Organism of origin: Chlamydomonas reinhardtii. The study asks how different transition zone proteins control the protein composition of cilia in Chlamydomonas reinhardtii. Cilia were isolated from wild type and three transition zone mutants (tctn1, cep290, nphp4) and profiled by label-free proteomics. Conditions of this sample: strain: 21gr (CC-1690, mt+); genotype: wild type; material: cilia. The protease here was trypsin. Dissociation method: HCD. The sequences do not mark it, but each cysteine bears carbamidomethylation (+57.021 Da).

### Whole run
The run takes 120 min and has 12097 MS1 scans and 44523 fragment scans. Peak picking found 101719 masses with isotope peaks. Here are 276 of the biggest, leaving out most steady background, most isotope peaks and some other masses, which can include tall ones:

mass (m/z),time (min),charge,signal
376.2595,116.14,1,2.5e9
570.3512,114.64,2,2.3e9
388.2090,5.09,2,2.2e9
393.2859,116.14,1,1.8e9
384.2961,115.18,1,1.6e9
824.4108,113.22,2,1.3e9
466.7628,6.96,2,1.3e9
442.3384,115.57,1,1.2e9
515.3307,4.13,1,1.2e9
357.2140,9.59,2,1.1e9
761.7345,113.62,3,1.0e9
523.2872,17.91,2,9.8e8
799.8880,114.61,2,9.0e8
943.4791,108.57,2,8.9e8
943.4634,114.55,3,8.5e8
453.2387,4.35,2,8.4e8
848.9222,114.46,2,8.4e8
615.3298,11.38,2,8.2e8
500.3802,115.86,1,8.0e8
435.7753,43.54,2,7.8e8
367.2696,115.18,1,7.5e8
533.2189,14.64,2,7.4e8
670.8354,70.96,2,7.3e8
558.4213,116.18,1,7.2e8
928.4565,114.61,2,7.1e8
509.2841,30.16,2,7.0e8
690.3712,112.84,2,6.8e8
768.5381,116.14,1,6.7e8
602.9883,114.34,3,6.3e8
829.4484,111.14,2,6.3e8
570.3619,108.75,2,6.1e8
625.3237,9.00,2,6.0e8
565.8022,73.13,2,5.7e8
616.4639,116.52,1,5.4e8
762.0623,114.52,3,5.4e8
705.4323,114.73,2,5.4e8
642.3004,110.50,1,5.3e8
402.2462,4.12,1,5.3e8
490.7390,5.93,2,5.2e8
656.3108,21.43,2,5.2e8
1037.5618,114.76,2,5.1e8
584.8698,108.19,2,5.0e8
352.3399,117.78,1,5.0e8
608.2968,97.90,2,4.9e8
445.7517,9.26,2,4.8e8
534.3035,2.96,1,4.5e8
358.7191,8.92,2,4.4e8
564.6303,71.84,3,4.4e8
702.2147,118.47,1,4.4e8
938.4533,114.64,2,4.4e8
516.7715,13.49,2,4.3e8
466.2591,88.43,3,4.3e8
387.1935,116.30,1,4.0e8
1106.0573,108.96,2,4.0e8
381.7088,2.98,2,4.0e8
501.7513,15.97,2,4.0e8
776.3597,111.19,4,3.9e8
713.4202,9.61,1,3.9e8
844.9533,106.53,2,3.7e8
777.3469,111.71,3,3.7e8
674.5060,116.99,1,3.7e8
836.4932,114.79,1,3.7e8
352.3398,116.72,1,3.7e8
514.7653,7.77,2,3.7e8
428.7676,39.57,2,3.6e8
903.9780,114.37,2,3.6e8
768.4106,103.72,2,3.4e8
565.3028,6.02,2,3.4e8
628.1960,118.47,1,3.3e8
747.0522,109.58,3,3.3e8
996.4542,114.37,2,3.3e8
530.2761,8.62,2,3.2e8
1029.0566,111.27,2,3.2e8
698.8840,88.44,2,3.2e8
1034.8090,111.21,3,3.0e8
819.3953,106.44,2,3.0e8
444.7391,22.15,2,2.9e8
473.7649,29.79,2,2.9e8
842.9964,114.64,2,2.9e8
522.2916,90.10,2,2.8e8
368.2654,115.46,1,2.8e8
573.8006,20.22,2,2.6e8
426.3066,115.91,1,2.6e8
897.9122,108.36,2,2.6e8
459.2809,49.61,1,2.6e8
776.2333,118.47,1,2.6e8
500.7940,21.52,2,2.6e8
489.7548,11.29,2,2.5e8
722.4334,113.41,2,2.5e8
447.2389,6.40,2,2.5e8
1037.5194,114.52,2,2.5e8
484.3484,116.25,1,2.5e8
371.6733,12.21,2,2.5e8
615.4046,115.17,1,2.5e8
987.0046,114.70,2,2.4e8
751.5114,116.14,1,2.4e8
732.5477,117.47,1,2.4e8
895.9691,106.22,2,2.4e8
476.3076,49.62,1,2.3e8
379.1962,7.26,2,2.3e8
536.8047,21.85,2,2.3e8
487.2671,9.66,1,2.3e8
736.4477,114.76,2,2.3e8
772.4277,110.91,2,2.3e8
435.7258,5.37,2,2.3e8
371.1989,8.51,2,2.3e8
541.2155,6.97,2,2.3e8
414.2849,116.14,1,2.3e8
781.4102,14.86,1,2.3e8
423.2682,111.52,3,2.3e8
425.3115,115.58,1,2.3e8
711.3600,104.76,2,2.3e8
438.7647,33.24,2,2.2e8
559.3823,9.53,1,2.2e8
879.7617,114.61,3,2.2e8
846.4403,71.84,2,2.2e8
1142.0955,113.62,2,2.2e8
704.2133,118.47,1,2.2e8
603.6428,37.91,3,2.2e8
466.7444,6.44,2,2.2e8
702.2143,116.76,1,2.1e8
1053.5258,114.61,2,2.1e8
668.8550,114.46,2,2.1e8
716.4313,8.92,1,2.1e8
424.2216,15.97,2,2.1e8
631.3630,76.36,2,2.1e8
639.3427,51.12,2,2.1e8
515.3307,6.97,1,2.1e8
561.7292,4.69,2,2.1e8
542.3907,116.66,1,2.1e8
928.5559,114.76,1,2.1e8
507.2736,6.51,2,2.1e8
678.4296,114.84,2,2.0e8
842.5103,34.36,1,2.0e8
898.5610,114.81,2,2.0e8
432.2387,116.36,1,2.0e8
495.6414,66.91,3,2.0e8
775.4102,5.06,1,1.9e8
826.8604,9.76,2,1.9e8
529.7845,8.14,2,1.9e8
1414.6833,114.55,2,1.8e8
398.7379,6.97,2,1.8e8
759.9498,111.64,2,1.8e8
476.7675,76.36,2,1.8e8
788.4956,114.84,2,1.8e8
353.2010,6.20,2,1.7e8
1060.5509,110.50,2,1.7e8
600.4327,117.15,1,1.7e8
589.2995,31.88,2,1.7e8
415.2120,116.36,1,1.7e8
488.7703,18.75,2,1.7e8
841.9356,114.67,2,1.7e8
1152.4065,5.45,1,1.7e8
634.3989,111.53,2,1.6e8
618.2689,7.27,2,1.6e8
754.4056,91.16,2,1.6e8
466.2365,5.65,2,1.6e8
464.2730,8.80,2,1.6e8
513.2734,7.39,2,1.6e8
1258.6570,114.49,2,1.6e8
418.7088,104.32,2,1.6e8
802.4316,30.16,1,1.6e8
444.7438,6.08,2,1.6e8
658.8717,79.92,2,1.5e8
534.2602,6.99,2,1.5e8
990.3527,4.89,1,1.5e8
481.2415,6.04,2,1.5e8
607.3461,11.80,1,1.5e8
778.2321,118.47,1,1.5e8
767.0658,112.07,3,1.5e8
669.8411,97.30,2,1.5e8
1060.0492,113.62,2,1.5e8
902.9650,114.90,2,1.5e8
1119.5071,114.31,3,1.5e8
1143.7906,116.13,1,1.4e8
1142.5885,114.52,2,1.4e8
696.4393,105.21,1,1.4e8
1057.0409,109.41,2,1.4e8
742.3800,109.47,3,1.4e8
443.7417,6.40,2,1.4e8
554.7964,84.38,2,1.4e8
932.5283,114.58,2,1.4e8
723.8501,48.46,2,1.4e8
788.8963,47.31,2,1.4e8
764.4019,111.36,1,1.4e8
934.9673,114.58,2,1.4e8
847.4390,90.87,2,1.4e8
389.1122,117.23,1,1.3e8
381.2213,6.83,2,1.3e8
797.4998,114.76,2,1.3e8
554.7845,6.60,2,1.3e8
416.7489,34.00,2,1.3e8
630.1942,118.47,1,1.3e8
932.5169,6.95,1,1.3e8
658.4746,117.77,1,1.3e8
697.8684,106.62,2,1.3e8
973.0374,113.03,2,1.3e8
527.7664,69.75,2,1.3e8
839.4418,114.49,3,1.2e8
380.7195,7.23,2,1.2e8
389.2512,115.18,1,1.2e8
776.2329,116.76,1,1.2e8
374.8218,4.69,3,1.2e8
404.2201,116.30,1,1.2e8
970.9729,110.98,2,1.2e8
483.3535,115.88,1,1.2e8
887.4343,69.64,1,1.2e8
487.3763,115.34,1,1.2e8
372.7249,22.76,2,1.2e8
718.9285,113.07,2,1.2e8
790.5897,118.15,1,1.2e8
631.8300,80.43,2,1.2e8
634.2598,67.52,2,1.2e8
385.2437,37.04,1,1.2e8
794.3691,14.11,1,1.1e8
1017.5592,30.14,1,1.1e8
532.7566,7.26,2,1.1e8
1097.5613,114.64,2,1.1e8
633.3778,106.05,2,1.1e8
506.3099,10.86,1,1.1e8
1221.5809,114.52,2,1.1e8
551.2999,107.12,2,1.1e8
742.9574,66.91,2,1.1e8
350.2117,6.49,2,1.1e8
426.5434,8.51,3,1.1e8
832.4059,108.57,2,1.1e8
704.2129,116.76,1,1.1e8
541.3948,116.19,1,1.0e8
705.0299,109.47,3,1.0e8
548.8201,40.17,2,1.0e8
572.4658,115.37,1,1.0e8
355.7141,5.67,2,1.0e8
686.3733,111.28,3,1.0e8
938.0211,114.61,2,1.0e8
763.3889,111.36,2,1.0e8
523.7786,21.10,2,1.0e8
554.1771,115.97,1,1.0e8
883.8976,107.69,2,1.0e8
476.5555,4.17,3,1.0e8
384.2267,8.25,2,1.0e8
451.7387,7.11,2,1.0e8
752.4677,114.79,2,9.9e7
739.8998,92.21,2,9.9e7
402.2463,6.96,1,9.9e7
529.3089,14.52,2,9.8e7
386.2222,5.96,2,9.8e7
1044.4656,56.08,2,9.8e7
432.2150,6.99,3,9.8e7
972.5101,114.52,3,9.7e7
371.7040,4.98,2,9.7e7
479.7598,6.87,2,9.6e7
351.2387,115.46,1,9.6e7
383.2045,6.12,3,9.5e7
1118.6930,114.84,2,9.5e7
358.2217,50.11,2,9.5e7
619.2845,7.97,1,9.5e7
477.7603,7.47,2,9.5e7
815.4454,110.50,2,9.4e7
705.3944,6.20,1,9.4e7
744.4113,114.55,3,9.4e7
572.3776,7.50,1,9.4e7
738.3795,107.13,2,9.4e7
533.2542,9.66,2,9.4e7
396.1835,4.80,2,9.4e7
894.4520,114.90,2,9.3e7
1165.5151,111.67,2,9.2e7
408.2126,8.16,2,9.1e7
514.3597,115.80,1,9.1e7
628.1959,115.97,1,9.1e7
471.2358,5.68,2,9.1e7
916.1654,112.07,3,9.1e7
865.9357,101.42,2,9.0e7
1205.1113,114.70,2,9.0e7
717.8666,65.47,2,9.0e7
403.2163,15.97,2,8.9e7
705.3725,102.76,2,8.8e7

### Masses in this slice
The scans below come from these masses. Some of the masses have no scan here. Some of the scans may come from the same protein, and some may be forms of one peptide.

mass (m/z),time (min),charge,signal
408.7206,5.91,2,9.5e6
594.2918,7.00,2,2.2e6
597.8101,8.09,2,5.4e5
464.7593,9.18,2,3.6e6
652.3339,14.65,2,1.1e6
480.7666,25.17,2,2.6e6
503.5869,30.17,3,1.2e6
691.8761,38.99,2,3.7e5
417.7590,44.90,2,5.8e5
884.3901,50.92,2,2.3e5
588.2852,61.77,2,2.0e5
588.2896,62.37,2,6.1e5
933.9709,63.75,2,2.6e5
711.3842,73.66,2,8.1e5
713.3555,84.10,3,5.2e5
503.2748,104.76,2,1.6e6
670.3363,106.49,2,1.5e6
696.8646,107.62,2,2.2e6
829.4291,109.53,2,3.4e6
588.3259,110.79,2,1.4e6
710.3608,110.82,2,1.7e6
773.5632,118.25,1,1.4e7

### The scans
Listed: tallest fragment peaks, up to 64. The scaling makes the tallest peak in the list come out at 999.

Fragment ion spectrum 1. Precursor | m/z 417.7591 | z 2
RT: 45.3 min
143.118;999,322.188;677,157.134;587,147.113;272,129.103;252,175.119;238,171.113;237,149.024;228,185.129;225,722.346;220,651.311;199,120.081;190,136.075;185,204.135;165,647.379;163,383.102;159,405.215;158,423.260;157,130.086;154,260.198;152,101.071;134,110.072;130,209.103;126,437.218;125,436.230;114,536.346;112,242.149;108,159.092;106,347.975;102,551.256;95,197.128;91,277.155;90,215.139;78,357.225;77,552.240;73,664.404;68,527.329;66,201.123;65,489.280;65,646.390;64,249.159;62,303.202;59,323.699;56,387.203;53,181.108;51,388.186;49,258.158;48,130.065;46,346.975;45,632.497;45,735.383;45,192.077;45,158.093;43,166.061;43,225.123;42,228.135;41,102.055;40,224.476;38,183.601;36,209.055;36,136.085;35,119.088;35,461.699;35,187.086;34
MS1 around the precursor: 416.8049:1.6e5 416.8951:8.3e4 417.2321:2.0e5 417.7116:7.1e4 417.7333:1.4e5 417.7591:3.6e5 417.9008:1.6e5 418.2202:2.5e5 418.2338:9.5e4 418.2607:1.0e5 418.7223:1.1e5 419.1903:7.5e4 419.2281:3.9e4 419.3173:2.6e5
What each peak is: 147.113: y1, 260.198: y2, 423.260: y3, 536.346: y4, 664.404: y5, 171.113: b2, 129.103: y1-H2O, 130.086: y1-NH3, 647.379: y5-NH3, 143.118: a2, 405.215: internal-QLY, 101.071: Imm-Q, 136.075: Imm-Y
Ranking: {"AVQLYLK": "98%"}

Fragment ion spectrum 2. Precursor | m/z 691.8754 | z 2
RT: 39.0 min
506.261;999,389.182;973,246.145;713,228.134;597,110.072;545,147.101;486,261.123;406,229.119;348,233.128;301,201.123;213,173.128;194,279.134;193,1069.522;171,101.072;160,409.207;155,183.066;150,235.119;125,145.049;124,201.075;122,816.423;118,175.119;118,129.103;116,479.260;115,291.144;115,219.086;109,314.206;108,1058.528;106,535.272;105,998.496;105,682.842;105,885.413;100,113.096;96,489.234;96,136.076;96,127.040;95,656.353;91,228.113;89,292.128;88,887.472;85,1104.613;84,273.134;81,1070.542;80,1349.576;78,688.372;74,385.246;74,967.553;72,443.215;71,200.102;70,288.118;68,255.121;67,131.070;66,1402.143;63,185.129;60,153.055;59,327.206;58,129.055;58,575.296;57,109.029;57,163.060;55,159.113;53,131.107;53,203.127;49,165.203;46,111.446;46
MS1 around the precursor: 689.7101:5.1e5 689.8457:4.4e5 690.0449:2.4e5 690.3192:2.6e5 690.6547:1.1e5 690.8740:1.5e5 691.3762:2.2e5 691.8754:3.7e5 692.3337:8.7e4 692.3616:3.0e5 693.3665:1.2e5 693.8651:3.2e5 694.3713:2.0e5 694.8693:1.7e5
What each peak is: 175.119: y1, 656.353: y6, 885.413: y8, 443.215: y8^2, 998.496: y9, 1069.522: y10, 535.272: y10^2, 201.123: b2, 314.206: b3, 385.246: b4, 173.128: a2, 110.072: Imm-H
Ranking: {"SLIAINDHTTAAR": "70%"}
Likely also present: AGVVNGAGAIASAGNR (2+, m/z 692.87): 228.134: b3, 688.372: y7, 887.472: y10, 1058.528: y12

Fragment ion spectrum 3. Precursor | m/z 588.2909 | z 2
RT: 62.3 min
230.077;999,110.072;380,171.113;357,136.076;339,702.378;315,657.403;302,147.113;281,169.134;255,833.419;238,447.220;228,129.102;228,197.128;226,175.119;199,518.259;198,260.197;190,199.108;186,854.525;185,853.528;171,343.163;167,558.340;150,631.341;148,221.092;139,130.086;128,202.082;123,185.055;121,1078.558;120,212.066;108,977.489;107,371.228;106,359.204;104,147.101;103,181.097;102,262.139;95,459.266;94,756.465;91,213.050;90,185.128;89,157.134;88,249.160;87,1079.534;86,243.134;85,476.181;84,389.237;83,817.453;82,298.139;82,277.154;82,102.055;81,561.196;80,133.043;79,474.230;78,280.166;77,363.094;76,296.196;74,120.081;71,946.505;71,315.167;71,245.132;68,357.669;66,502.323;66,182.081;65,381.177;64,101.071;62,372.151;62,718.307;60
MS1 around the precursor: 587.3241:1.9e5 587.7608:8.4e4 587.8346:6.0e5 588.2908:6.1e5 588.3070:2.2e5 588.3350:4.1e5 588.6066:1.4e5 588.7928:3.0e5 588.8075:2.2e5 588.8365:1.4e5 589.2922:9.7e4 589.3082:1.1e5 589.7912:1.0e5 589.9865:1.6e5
What each peak is: 147.113: y1, 262.139: y2, 447.220: y4, 518.259: y5, 631.341: y6, 702.378: y7, 833.419: y8, 946.505: y9, 230.077: b2, 343.163: b3, 129.102: y1-H2O, 130.086: y1-NH3, 212.066: b2-H2O, 213.050: b2-NH3, 202.082: a2, 315.167: a3, 372.151: internal-AGQD, 101.071: Imm-Q
Ranking: {"DNIMALAGQDK": "99%"}
Likely also present: YGTPVVVAVNR (2+, m/z 587.83): 175.119: y1, 221.092: b2, 459.266: y4, 558.340: y5, 657.403: y6, 853.528: y8

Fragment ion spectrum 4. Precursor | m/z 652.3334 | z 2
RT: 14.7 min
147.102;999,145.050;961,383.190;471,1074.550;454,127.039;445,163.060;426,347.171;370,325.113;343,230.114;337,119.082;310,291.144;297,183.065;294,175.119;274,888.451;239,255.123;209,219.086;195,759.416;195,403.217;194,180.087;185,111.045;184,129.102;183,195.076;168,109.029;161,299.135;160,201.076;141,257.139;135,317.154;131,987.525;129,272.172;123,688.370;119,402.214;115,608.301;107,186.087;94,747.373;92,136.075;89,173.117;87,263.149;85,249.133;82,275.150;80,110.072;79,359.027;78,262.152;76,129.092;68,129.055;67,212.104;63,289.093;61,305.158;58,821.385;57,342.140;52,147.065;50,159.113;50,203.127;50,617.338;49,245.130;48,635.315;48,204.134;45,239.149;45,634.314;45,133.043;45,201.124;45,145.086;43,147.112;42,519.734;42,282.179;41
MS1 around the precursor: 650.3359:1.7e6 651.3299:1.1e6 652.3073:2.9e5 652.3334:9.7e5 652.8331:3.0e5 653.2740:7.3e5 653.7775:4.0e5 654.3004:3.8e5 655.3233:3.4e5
What each peak is: 175.119: y1, 262.152: y2, 617.338: y5, 688.370: y6, 759.416: y7, 888.451: y8, 987.525: y9, 1074.550: y10, 230.114: b2, 212.104: b2-H2O, 299.135: b3-H2O
Ranking: {"TQSVEAANQLSR": "99%"}

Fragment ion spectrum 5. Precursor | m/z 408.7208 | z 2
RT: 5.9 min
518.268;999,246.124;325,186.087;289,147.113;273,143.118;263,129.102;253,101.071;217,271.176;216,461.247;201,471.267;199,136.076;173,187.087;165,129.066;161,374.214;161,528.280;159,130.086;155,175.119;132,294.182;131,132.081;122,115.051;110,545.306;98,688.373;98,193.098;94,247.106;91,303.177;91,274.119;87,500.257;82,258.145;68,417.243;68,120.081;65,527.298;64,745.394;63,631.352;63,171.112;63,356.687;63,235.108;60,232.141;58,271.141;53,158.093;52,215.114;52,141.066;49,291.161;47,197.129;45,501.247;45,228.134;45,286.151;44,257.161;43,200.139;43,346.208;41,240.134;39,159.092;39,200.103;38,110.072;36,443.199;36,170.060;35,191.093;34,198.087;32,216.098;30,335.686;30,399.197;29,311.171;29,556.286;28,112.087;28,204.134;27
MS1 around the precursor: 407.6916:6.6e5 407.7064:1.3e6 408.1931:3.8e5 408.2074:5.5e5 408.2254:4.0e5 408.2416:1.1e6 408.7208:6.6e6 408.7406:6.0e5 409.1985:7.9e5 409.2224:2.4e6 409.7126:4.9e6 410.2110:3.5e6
What each peak is: 175.119: y1, 232.141: y2, 303.177: y3, 374.214: y4, 461.247: y5, 518.268: y6, 631.352: y7, 688.373: y8, 186.087: b2, 215.114: y2-NH3, 286.151: y3-NH3, 500.257: y6-H2O, 501.247: y6-NH3, 335.686: y8-H2O^2, 101.071: a1, 158.093: a2, 271.176: a3, 129.066: internal-AG, 143.118: internal-GL-CO, 171.112: internal-GL, 198.087: internal-GSA-H2O, 200.103: internal-AAG, 216.098: internal-GSA, 228.134: internal-GLG, 240.134: internal-LGS-H2O, 258.145: internal-LGS, 112.087: Imm-R-NH3
Ranking: {"QGLGSAAGR": "99%"}

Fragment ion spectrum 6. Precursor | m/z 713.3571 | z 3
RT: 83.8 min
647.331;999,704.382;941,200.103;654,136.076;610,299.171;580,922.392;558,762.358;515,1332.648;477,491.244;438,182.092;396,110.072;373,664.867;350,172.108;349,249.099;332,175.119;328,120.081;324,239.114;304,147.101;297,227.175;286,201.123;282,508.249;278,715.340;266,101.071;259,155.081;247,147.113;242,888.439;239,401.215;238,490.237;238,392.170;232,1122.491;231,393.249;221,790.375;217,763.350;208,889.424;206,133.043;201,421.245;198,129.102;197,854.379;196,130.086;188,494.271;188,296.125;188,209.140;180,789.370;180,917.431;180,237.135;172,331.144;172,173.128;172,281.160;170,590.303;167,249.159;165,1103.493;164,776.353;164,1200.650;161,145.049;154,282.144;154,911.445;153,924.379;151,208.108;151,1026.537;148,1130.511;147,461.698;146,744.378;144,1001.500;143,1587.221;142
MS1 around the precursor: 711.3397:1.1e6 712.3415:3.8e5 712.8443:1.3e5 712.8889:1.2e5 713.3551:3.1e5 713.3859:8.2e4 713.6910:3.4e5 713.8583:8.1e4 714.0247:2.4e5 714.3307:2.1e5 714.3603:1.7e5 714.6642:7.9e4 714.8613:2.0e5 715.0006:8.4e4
What each peak is: 175.119: y1, 392.170: y3, 491.244: y4, 590.303: y5, 647.331: y6, 762.358: y7, 922.392: y8, 461.698: y8^2, 1122.491: y10, 1332.648: y12, 200.103: b2, 299.171: b3, 911.445: y17-H2O^2, 182.092: b2-H2O, 281.160: b3-H2O, 282.144: b3-NH3, 101.071: a1, 172.108: a2, 173.128: internal-TV-CO, 201.123: internal-TV, 239.114: internal-TH, 508.249: internal-PATHT, 110.072: Imm-H, 133.043: Imm-C(cam)
Ranking: {"QAVPATHTPLTVCN(+0.98)GVVGCR": "99%"}

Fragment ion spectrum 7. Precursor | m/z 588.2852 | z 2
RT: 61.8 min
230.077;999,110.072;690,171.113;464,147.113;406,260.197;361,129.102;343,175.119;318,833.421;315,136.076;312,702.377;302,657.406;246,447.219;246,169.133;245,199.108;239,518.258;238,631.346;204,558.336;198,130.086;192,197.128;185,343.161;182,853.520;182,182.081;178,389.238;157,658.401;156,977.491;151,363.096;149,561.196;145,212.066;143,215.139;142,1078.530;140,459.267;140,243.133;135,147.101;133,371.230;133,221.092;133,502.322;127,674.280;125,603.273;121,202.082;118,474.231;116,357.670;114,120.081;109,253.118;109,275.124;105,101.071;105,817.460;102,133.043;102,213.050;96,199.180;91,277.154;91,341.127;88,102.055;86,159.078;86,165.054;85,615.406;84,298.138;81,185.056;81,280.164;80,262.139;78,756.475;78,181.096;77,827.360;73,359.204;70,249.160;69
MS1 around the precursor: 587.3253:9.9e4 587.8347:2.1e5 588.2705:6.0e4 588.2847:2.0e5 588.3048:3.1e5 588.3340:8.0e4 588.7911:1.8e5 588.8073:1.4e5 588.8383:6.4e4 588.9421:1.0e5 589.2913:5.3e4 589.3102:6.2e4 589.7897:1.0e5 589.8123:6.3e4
The same precursor as scan 3. Shared peaks include that scan's b3, y1, y2, y4, y5, y6, y7 and y8.
What each peak is: 147.113: y1, 262.139: y2, 447.219: y4, 518.258: y5, 631.346: y6, 702.377: y7, 833.421: y8, 230.077: b2, 343.161: b3, 129.102: y1-H2O, 130.086: y1-NH3, 212.066: b2-H2O, 213.050: b2-NH3, 202.082: a2, 101.071: Imm-Q
Ranking: {"DNIMALAGQDK": "90%"}

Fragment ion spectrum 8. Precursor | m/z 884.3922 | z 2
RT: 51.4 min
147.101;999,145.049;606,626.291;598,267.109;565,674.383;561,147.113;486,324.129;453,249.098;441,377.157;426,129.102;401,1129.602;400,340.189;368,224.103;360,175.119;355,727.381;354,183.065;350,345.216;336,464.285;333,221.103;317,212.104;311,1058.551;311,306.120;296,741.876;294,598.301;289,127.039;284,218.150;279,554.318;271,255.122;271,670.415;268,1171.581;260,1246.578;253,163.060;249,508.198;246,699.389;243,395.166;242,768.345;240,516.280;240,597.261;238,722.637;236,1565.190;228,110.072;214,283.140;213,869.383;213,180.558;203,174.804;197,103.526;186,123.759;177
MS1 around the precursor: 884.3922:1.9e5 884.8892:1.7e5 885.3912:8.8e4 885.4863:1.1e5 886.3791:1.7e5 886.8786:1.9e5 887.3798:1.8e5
What each peak is: 147.113: y1, 218.150: y2, 869.383: y8, 267.109: b2, 324.129: b3, 395.166: b4, 768.345: b7, 129.102: y1-H2O, 249.098: b2-H2O, 306.120: b3-H2O, 377.157: b4-H2O, 508.198: b5-H2O, 110.072: Imm-H
Ranking: {"EHGAMLEMTGEYSNAK": "90%"}

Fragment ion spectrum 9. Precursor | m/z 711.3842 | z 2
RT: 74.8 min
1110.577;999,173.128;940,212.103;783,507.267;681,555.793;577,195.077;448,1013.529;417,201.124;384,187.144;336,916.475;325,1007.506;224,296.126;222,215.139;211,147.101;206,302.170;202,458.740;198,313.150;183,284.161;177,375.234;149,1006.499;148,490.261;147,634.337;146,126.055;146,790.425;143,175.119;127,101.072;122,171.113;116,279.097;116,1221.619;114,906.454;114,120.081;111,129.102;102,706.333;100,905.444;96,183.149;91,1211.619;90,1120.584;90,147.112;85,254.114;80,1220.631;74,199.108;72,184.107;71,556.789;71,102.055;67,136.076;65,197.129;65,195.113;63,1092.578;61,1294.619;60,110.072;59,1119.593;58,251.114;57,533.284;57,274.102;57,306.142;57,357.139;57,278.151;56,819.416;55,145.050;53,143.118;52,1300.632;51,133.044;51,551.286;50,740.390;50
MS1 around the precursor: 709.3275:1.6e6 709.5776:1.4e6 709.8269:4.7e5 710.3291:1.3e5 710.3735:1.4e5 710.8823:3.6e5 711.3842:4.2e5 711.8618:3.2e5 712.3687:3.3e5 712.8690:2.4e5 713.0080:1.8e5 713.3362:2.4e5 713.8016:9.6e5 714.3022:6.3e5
What each peak is: 147.112: y1, 533.284: y5, 634.337: y6, 790.425: y8, 905.444: y9, 1006.499: y10, 1119.593: y11, 1220.631: y12, 201.124: b2, 302.170: b3, 129.102: y1-H2O, 551.286: y11-H2O^2, 284.161: b3-H2O, 173.128: a2, 274.102: internal-TDG, 906.454: y9 13C, 1007.506: y10 13C
Ranking: {"TVTLTDGVTGDTIK at M+1": "99%"}

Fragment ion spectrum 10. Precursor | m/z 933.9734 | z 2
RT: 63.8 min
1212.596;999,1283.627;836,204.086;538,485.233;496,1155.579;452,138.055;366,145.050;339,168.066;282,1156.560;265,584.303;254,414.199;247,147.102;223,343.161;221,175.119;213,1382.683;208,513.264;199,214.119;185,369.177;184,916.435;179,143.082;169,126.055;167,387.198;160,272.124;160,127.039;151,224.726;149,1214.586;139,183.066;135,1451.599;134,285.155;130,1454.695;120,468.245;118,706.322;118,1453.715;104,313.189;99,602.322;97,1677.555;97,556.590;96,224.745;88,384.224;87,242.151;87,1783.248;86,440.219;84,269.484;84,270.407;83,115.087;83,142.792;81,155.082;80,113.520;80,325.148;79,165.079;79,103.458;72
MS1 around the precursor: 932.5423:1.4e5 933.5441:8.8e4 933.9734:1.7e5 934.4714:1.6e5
What each peak is: 175.119: y1, 602.322: y6, 916.435: y10, 1155.579: y13, 1212.596: y14, 1283.627: y15, 1382.683: y16, 1453.715: y17, 143.082: b2, 272.124: b3, 343.161: b4, 414.199: b5, 485.233: b6, 584.303: b7, 325.148: b4-H2O, 115.087: a2, 155.082: internal-GP, 214.119: internal-AAA, 242.151: internal-AAV, 313.189: internal-AAAV
Ranking: {"AAEAAAVAGPAAGAGEVAAGER": "99%"}

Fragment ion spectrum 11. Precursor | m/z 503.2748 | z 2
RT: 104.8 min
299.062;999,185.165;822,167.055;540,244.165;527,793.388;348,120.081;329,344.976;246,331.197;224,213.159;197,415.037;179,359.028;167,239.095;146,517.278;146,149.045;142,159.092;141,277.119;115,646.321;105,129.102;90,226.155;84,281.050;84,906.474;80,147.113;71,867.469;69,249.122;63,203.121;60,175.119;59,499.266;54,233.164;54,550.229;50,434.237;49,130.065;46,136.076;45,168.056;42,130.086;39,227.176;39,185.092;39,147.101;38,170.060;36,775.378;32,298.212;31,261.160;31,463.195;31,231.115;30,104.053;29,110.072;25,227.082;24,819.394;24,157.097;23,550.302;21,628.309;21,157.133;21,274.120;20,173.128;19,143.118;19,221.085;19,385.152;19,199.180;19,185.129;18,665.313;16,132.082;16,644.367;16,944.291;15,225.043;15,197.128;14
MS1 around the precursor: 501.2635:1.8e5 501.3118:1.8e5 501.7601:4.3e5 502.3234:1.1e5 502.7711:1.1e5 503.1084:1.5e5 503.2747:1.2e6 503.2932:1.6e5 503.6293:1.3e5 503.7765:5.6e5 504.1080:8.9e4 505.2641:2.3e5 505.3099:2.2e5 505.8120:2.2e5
What each peak is: 147.113: y1, 244.165: y2, 331.197: y3, 517.278: y4, 646.321: y5, 793.388: y6, 906.474: y7, 213.159: b2, 129.102: y1-H2O, 130.086: y1-NH3, 226.155: y2-H2O, 499.266: y4-H2O, 628.309: y5-H2O, 775.378: y6-H2O, 185.165: a2, 157.097: internal-SP-CO, 185.092: internal-SP, 233.164: internal-LF-CO, 249.122: internal-FE-CO, 261.160: internal-LF, 274.120: internal-WS, 277.119: internal-FE, 463.195: internal-FEW, 550.229: internal-FEWS, 120.081: Imm-F, 159.092: Imm-W
Ranking: {"VLFEWSPK": "99%"}

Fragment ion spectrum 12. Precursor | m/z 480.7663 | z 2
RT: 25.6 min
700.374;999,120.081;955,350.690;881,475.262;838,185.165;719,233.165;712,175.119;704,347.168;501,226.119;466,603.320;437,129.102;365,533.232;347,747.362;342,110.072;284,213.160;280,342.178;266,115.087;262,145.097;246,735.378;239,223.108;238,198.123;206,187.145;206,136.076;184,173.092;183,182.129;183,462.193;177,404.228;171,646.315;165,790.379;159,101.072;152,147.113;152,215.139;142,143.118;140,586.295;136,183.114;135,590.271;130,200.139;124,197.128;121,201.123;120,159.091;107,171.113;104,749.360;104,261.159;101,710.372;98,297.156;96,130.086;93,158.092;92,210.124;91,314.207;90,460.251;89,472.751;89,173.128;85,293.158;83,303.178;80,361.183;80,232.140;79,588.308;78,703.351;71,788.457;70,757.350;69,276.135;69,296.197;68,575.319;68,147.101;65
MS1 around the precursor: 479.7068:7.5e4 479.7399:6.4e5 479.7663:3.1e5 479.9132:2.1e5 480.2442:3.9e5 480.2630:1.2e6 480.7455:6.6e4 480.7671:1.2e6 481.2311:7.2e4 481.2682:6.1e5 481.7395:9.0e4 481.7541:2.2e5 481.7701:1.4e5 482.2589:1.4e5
What each peak is: 175.119: y1, 303.178: y3, 404.228: y4, 475.262: y5, 603.320: y6, 700.374: y7, 350.690: y7^2, 261.159: b2, 158.092: y1-NH3, 586.295: y6-NH3, 293.158: y6-H2O^2, 342.178: y7-NH3^2, 233.165: a2, 145.097: internal-AT-CO, 173.092: internal-AT, 198.123: internal-PQ-CO, 226.119: internal-PQ, 297.156: internal-PQA, 101.072: Imm-Q, 120.081: Imm-F
Ranking: {"LFPQATGAR": "99%"}

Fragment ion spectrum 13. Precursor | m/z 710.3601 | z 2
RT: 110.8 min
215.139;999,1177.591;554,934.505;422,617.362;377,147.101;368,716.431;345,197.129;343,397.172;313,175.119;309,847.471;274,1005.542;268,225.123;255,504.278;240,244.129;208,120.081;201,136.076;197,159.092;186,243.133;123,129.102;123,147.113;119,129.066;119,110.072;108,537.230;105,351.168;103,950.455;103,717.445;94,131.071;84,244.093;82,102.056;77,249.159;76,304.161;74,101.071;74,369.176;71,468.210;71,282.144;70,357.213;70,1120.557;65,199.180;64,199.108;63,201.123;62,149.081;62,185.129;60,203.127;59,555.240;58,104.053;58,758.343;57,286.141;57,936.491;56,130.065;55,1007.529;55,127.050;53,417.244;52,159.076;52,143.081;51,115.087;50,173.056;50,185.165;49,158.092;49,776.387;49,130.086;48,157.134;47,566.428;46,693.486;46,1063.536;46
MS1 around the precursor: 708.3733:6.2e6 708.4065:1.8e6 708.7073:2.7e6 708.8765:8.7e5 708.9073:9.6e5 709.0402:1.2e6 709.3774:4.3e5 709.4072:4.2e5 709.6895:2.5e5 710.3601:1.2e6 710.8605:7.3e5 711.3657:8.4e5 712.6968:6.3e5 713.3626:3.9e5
What each peak is: 175.119: y1, 304.161: y2, 417.244: y3, 504.278: y4, 617.362: y5, 716.431: y6, 847.471: y7, 934.505: y8, 1005.542: y9, 1120.557: y10, 1177.591: y11, 243.133: b2, 158.092: y1-NH3, 225.123: b2-H2O, 282.144: b3-H2O, 397.172: b4-H2O, 468.210: b5-H2O, 555.240: b6-H2O, 102.056: a1, 215.139: a2, 159.076: internal-AS, 173.056: internal-GD, 201.123: internal-LS, 244.093: internal-GDA, 286.141: internal-IGD, 104.053: Imm-M
Ranking: {"EIGDASMVLSLER": "99%"}

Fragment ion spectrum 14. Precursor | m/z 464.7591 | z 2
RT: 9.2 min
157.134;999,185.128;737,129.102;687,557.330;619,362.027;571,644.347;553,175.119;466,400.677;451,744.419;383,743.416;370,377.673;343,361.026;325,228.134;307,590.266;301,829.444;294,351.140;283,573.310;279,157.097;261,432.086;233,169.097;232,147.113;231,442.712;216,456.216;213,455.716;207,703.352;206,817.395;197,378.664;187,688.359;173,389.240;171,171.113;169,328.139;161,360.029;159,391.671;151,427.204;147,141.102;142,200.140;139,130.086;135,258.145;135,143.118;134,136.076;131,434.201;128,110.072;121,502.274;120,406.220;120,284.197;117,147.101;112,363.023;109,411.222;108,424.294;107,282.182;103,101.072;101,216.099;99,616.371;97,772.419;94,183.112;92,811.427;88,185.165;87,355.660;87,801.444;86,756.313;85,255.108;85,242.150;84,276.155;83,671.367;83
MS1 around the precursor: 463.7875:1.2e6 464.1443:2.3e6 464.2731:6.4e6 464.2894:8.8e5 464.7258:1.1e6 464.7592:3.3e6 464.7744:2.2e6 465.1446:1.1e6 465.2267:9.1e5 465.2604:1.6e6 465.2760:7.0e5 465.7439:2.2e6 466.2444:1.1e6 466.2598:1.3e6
What each peak is: 147.113: y1, 276.155: y2, 389.240: y3, 557.330: y5, 671.367: y6, 772.419: y7, 829.444: y8, 157.097: b2, 258.145: b3, 130.086: y1-NH3, 811.427: y8-H2O, 406.220: y8-H2O^2, 129.102: a2, 282.182: internal-PAL, 411.222: internal-PALE
Ranking: {"VGTNPALEK": "99%"}

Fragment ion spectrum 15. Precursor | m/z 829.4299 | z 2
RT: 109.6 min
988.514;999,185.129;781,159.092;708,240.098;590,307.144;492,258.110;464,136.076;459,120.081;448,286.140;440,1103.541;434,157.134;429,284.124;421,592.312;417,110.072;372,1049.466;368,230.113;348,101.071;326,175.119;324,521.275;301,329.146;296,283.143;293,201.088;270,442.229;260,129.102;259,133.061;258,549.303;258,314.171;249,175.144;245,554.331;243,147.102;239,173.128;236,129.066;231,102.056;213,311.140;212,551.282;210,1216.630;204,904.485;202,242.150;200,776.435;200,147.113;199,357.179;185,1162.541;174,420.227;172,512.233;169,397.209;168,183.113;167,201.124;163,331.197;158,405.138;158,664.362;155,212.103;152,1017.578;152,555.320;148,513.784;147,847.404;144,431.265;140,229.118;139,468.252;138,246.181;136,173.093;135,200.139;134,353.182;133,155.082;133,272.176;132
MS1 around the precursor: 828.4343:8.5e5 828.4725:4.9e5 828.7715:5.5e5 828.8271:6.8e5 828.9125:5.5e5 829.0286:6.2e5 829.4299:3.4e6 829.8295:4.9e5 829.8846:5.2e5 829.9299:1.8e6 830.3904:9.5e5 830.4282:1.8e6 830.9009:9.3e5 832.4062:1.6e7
What each peak is: 147.113: y1, 307.144: y2, 420.227: y3, 521.275: y4, 592.312: y5, 776.435: y7, 988.514: y9, 1103.541: y10, 1216.630: y11, 185.129: b2, 314.171: b3, 442.229: b4, 555.320: b5, 129.102: y1-H2O, 157.134: a2, 284.124: internal-PDA, 329.146: internal-AEQ, 357.179: internal-QLD, 397.209: internal-PDAI, 101.071: Imm-Q, 102.056: Imm-E
Ranking: {"LAEQLDPDAIATICK": "99%"}

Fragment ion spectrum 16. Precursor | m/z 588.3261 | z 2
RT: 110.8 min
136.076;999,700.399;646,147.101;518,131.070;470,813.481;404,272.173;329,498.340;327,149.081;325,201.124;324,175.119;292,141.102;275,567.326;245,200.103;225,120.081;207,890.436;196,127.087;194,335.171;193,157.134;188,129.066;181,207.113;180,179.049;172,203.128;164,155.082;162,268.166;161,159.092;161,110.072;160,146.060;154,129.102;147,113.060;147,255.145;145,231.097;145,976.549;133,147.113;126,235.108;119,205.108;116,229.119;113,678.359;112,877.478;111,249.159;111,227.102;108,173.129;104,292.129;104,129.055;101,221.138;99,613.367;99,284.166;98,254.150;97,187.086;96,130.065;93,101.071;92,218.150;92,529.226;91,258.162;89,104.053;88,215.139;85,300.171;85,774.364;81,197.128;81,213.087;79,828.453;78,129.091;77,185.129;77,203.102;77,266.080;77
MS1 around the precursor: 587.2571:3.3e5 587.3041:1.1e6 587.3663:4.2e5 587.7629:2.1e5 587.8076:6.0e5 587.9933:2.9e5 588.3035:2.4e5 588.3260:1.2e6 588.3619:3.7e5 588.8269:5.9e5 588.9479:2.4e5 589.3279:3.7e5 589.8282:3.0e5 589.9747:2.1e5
What each peak is: 175.119: y1, 272.173: y2, 498.340: y4, 613.367: y5, 700.399: y6, 813.481: y7, 976.549: y8, 129.066: b2, 200.103: b3, 255.145: y2-NH3, 101.071: a2, 292.129: internal-GAY, 136.076: Imm-Y
Ranking: {"AGAYLSDLLPR": "99%"}

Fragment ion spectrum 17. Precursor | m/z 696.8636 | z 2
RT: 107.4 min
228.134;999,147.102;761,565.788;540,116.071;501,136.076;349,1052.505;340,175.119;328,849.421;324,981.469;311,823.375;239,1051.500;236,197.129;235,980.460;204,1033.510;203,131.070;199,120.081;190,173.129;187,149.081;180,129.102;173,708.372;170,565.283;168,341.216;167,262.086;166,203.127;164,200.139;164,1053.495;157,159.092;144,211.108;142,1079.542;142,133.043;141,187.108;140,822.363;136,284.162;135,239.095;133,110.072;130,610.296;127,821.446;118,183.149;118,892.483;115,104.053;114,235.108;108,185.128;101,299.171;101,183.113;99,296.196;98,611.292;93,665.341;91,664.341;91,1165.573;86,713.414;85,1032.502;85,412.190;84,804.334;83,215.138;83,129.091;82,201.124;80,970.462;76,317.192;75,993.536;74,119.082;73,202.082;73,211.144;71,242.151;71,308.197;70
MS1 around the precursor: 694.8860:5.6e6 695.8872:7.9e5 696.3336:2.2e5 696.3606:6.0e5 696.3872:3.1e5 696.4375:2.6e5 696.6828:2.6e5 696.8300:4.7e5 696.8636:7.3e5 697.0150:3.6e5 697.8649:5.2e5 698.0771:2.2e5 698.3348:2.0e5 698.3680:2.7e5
What each peak is: 175.119: y1, 317.192: y3, 664.341: y6, 849.421: y8, 980.460: y9, 1051.500: y10, 228.134: b2, 341.216: b3, 211.108: b2-NH3, 200.139: a2, 299.171: internal-NIA, 104.053: Imm-M, 120.081: Imm-F, 665.341: y6 13C, 981.469: y9 13C, 1052.505: y10 13C
Ranking: {"LNIAMGQFAEAAR at M+1": "99%"}

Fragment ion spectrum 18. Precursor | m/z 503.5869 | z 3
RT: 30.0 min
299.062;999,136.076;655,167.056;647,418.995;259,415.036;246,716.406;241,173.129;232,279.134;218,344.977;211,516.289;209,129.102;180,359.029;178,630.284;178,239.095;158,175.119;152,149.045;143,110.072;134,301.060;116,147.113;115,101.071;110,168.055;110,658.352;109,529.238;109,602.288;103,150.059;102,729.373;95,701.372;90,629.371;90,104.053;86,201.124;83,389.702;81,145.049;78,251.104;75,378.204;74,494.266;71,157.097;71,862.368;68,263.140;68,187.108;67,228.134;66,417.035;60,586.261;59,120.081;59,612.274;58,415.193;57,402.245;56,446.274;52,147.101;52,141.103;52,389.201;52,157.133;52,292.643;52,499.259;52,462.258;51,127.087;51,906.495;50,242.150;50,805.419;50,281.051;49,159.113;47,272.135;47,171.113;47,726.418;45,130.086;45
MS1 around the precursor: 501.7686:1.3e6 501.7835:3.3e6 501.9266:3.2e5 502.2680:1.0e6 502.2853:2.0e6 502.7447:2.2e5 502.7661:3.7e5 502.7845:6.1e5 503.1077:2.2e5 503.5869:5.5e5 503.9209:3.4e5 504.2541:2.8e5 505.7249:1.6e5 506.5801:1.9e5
What each peak is: 175.119: y1, 402.245: y3, 516.289: y4, 629.371: y5, 716.406: y6, 415.193: b3, 529.238: b4, 630.284: b5, 272.135: y2-NH3, 499.259: y4-NH3, 612.274: b5-H2O, 862.368: b7-H2O, 602.288: b10-NH3^2, 136.076: Imm-Y
Ranking: {"REENTYSLNINR": "99%"}

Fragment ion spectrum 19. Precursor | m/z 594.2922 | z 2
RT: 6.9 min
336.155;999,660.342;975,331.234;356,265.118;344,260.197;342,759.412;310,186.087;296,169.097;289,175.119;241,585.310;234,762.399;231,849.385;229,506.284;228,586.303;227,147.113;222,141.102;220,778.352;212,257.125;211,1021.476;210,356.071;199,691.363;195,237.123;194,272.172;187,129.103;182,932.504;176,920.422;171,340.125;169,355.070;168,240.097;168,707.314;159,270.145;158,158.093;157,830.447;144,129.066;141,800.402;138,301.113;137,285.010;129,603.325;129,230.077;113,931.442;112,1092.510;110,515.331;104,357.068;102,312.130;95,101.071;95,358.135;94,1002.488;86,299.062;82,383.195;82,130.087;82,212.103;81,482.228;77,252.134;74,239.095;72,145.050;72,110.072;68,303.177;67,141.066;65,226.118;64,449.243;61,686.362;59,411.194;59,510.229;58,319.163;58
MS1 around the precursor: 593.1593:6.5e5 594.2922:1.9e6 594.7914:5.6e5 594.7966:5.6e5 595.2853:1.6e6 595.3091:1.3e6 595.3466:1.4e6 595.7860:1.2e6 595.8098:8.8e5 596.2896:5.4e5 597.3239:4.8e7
What each peak is: 175.119: y1, 303.177: y3, 603.325: y7, 660.342: y8, 759.412: y9, 830.447: y10, 1002.488: y12, 129.066: b2, 186.087: b3, 358.135: b5, 585.310: y7-H2O, 340.125: b5-H2O, 510.229: b7-H2O, 101.071: a2, 158.093: a3, 230.077: internal-GGD, 301.113: internal-AGGD
Ranking: {"GAGGDAVGGTAAAGR": "99%"}

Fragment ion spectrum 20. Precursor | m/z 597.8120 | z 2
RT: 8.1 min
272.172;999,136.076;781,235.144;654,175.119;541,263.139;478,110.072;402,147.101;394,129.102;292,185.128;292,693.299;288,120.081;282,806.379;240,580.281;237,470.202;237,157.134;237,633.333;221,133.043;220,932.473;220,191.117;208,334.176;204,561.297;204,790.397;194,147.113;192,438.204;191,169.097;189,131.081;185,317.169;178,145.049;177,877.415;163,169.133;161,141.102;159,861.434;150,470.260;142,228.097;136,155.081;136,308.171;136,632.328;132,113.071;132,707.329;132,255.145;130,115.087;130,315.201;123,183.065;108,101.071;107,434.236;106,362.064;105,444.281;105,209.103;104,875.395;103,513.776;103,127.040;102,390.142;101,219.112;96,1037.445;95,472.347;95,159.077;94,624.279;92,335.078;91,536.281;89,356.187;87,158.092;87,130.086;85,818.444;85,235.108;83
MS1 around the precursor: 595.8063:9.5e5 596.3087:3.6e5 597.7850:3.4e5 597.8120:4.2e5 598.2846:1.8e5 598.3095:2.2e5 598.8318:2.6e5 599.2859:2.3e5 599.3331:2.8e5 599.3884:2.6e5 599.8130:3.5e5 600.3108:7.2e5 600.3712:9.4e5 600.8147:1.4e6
What each peak is: 147.113: y1, 561.297: y7, 632.328: y8, 790.397: y10, 861.434: y11, 932.473: y12, 263.139: b2, 334.176: b3, 129.102: y1-H2O, 130.086: y1-NH3, 235.144: a2, 136.076: Imm-Y
Ranking: {"VYAAGTAGAGASAK": "90%"}

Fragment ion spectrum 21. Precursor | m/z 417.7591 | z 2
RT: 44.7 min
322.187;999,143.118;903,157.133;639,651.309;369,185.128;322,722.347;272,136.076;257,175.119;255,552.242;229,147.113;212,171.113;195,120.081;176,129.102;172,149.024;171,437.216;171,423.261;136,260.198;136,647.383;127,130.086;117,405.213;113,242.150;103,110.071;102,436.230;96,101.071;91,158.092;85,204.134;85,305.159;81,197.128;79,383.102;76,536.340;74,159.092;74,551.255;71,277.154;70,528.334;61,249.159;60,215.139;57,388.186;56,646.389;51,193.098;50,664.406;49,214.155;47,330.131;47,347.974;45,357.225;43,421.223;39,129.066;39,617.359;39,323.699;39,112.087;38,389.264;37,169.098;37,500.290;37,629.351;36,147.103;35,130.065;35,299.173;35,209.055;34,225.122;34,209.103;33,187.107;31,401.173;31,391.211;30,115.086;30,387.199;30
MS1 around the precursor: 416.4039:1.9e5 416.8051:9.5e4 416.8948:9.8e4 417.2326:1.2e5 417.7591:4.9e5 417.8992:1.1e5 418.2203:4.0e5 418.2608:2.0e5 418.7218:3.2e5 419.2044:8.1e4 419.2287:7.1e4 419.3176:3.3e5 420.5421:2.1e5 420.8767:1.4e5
The same precursor as scan 1. Shared peaks include that scan's b2, y1, y2, y3, y4 and y5.
What each peak is: 147.113: y1, 260.198: y2, 423.261: y3, 536.340: y4, 664.406: y5, 171.113: b2, 299.173: b3, 129.102: y1-H2O, 130.086: y1-NH3, 647.383: y5-NH3, 143.118: a2, 405.213: internal-QLY, 101.071: Imm-Q, 136.076: Imm-Y
Ranking: {"AVQLYLK": "98%"}

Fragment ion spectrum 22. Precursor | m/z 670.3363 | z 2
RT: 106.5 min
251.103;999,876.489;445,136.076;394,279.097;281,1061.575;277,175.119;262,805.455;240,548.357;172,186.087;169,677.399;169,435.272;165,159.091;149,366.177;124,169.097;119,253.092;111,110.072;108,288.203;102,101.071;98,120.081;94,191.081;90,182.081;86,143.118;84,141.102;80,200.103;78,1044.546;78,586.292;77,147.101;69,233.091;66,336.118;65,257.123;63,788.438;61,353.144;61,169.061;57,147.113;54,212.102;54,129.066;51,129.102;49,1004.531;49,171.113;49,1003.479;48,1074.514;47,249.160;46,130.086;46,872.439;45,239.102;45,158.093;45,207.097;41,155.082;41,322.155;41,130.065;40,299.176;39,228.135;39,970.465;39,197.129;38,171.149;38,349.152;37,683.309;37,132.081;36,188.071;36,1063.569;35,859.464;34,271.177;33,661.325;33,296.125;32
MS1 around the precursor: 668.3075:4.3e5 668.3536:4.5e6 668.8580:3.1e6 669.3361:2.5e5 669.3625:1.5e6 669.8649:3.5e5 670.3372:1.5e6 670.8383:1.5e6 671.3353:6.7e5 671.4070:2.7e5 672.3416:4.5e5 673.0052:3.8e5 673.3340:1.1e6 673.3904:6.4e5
What each peak is: 175.119: y1, 288.203: y2, 435.272: y3, 548.357: y4, 677.399: y5, 805.455: y6, 876.489: y7, 1061.575: y9, 279.097: b2, 336.118: b3, 158.093: y1-NH3, 271.177: y2-NH3, 788.438: y6-NH3, 859.464: y7-NH3, 1044.546: y9-NH3, 251.103: a2, 661.325: prec-H2O^2, 186.087: internal-GQ, 200.103: internal-QA, 257.123: internal-GQA, 349.152: internal-YGQ, 101.071: Imm-Q, 120.081: Imm-F, 136.076: Imm-Y
Ranking: {"DYGQAQELFLR": "99%"}

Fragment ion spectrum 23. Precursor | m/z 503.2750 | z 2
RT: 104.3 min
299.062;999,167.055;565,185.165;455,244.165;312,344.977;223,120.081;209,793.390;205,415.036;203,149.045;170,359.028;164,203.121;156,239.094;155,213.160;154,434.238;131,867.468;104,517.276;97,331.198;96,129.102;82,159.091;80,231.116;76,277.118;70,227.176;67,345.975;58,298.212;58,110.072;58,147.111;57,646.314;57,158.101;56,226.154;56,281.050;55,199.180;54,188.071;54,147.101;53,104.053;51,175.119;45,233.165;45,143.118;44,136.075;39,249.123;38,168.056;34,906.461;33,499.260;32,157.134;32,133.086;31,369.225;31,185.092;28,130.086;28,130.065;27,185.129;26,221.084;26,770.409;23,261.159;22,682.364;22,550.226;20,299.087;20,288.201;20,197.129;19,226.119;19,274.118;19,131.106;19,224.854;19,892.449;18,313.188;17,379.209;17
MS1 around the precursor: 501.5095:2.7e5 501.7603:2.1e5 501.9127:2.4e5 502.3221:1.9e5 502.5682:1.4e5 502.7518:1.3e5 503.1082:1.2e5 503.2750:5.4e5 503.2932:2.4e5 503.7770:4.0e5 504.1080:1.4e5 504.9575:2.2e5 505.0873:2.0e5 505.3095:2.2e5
The same precursor as scan 11. Recurring here: scan 11's b2, y1, y2, y3, y4, y5, y6 and y7.
What each peak is: 147.111: y1, 244.165: y2, 331.198: y3, 517.276: y4, 646.314: y5, 793.390: y6, 906.461: y7, 213.160: b2, 129.102: y1-H2O, 130.086: y1-NH3, 226.154: y2-H2O, 313.188: y3-H2O, 499.260: y4-H2O, 185.165: a2, 550.226: internal-FEWS, 120.081: Imm-F, 159.091: Imm-W
Ranking: {"VLFEWSPK": "99%"}

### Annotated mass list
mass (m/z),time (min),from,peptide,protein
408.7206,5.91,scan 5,QGLGSAAGR,Uncharacterized protein (A0A2K3DTY8)
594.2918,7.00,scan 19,GAGGDAVGGTAAAGR,Uncharacterized protein (A0A2K3DTY8)
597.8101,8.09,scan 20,VYAAGTAGAGASAK,Uncharacterized protein (A0A2K3DTY8)
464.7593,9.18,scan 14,VGTNPALEK,IFT144
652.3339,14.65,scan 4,TQSVEAANQLSR,IFT144
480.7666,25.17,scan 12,LFPQATGAR,IFT144
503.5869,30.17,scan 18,REENTYSLNINR,IFT144
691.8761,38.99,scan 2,SLIAINDHTTAAR (uncertain),"IFT144, if the peptide is right"
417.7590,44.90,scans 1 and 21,AVQLYLK,IFT144
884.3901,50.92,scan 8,EHGAMLEMTGEYSNAK,IFT144
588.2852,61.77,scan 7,DNIMALAGQDK,IFT144
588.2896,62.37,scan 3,DNIMALAGQDK,IFT144
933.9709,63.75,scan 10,AAEAAAVAGPAAGAGEVAAGER,Uncharacterized protein (A0A2K3DTY8)
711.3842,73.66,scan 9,TVTLTDGVTGDTIK at M+1,IFT144
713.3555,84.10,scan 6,QAVPATHTPLTVCN(+0.98)GVVGCR,IFT144
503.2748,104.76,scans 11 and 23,VLFEWSPK,IFT144
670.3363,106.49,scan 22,DYGQAQELFLR,IFT144
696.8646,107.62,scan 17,LNIAMGQFAEAAR at M+1,IFT144
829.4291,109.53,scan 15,LAEQLDPDAIATICK,IFT144
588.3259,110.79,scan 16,AGAYLSDLLPR,Uncharacterized protein (A0A2K3DTY8)
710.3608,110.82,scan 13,EIGDASMVLSLER,IFT144
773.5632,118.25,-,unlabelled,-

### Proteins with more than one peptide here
- Scans 1, 3, 4, 6, 7, 8, 9, 11, 12, 13, 14, 15, 17, 18, 21, 22 and 23: 14 peptides of Intraflagellar transport protein 144 (IFT144, A9XPA7). These scans cover residues 17-24, 161-185, 209-220, 533-541, 612-631, 710-722, 743-753, 776-806, 966-977, 1056-1071 and 1108-1120 of its 1367 residues. Scan 2 may belong here too.
- Scans 5, 10, 16, 19 and 20: 5 peptides of Uncharacterized protein (CHLRE_04g212550v5, A0A2K3DTY8). These scans cover residues 205-213, 577-587, 624-645, 712-726 and 768-781 of its 783 residues.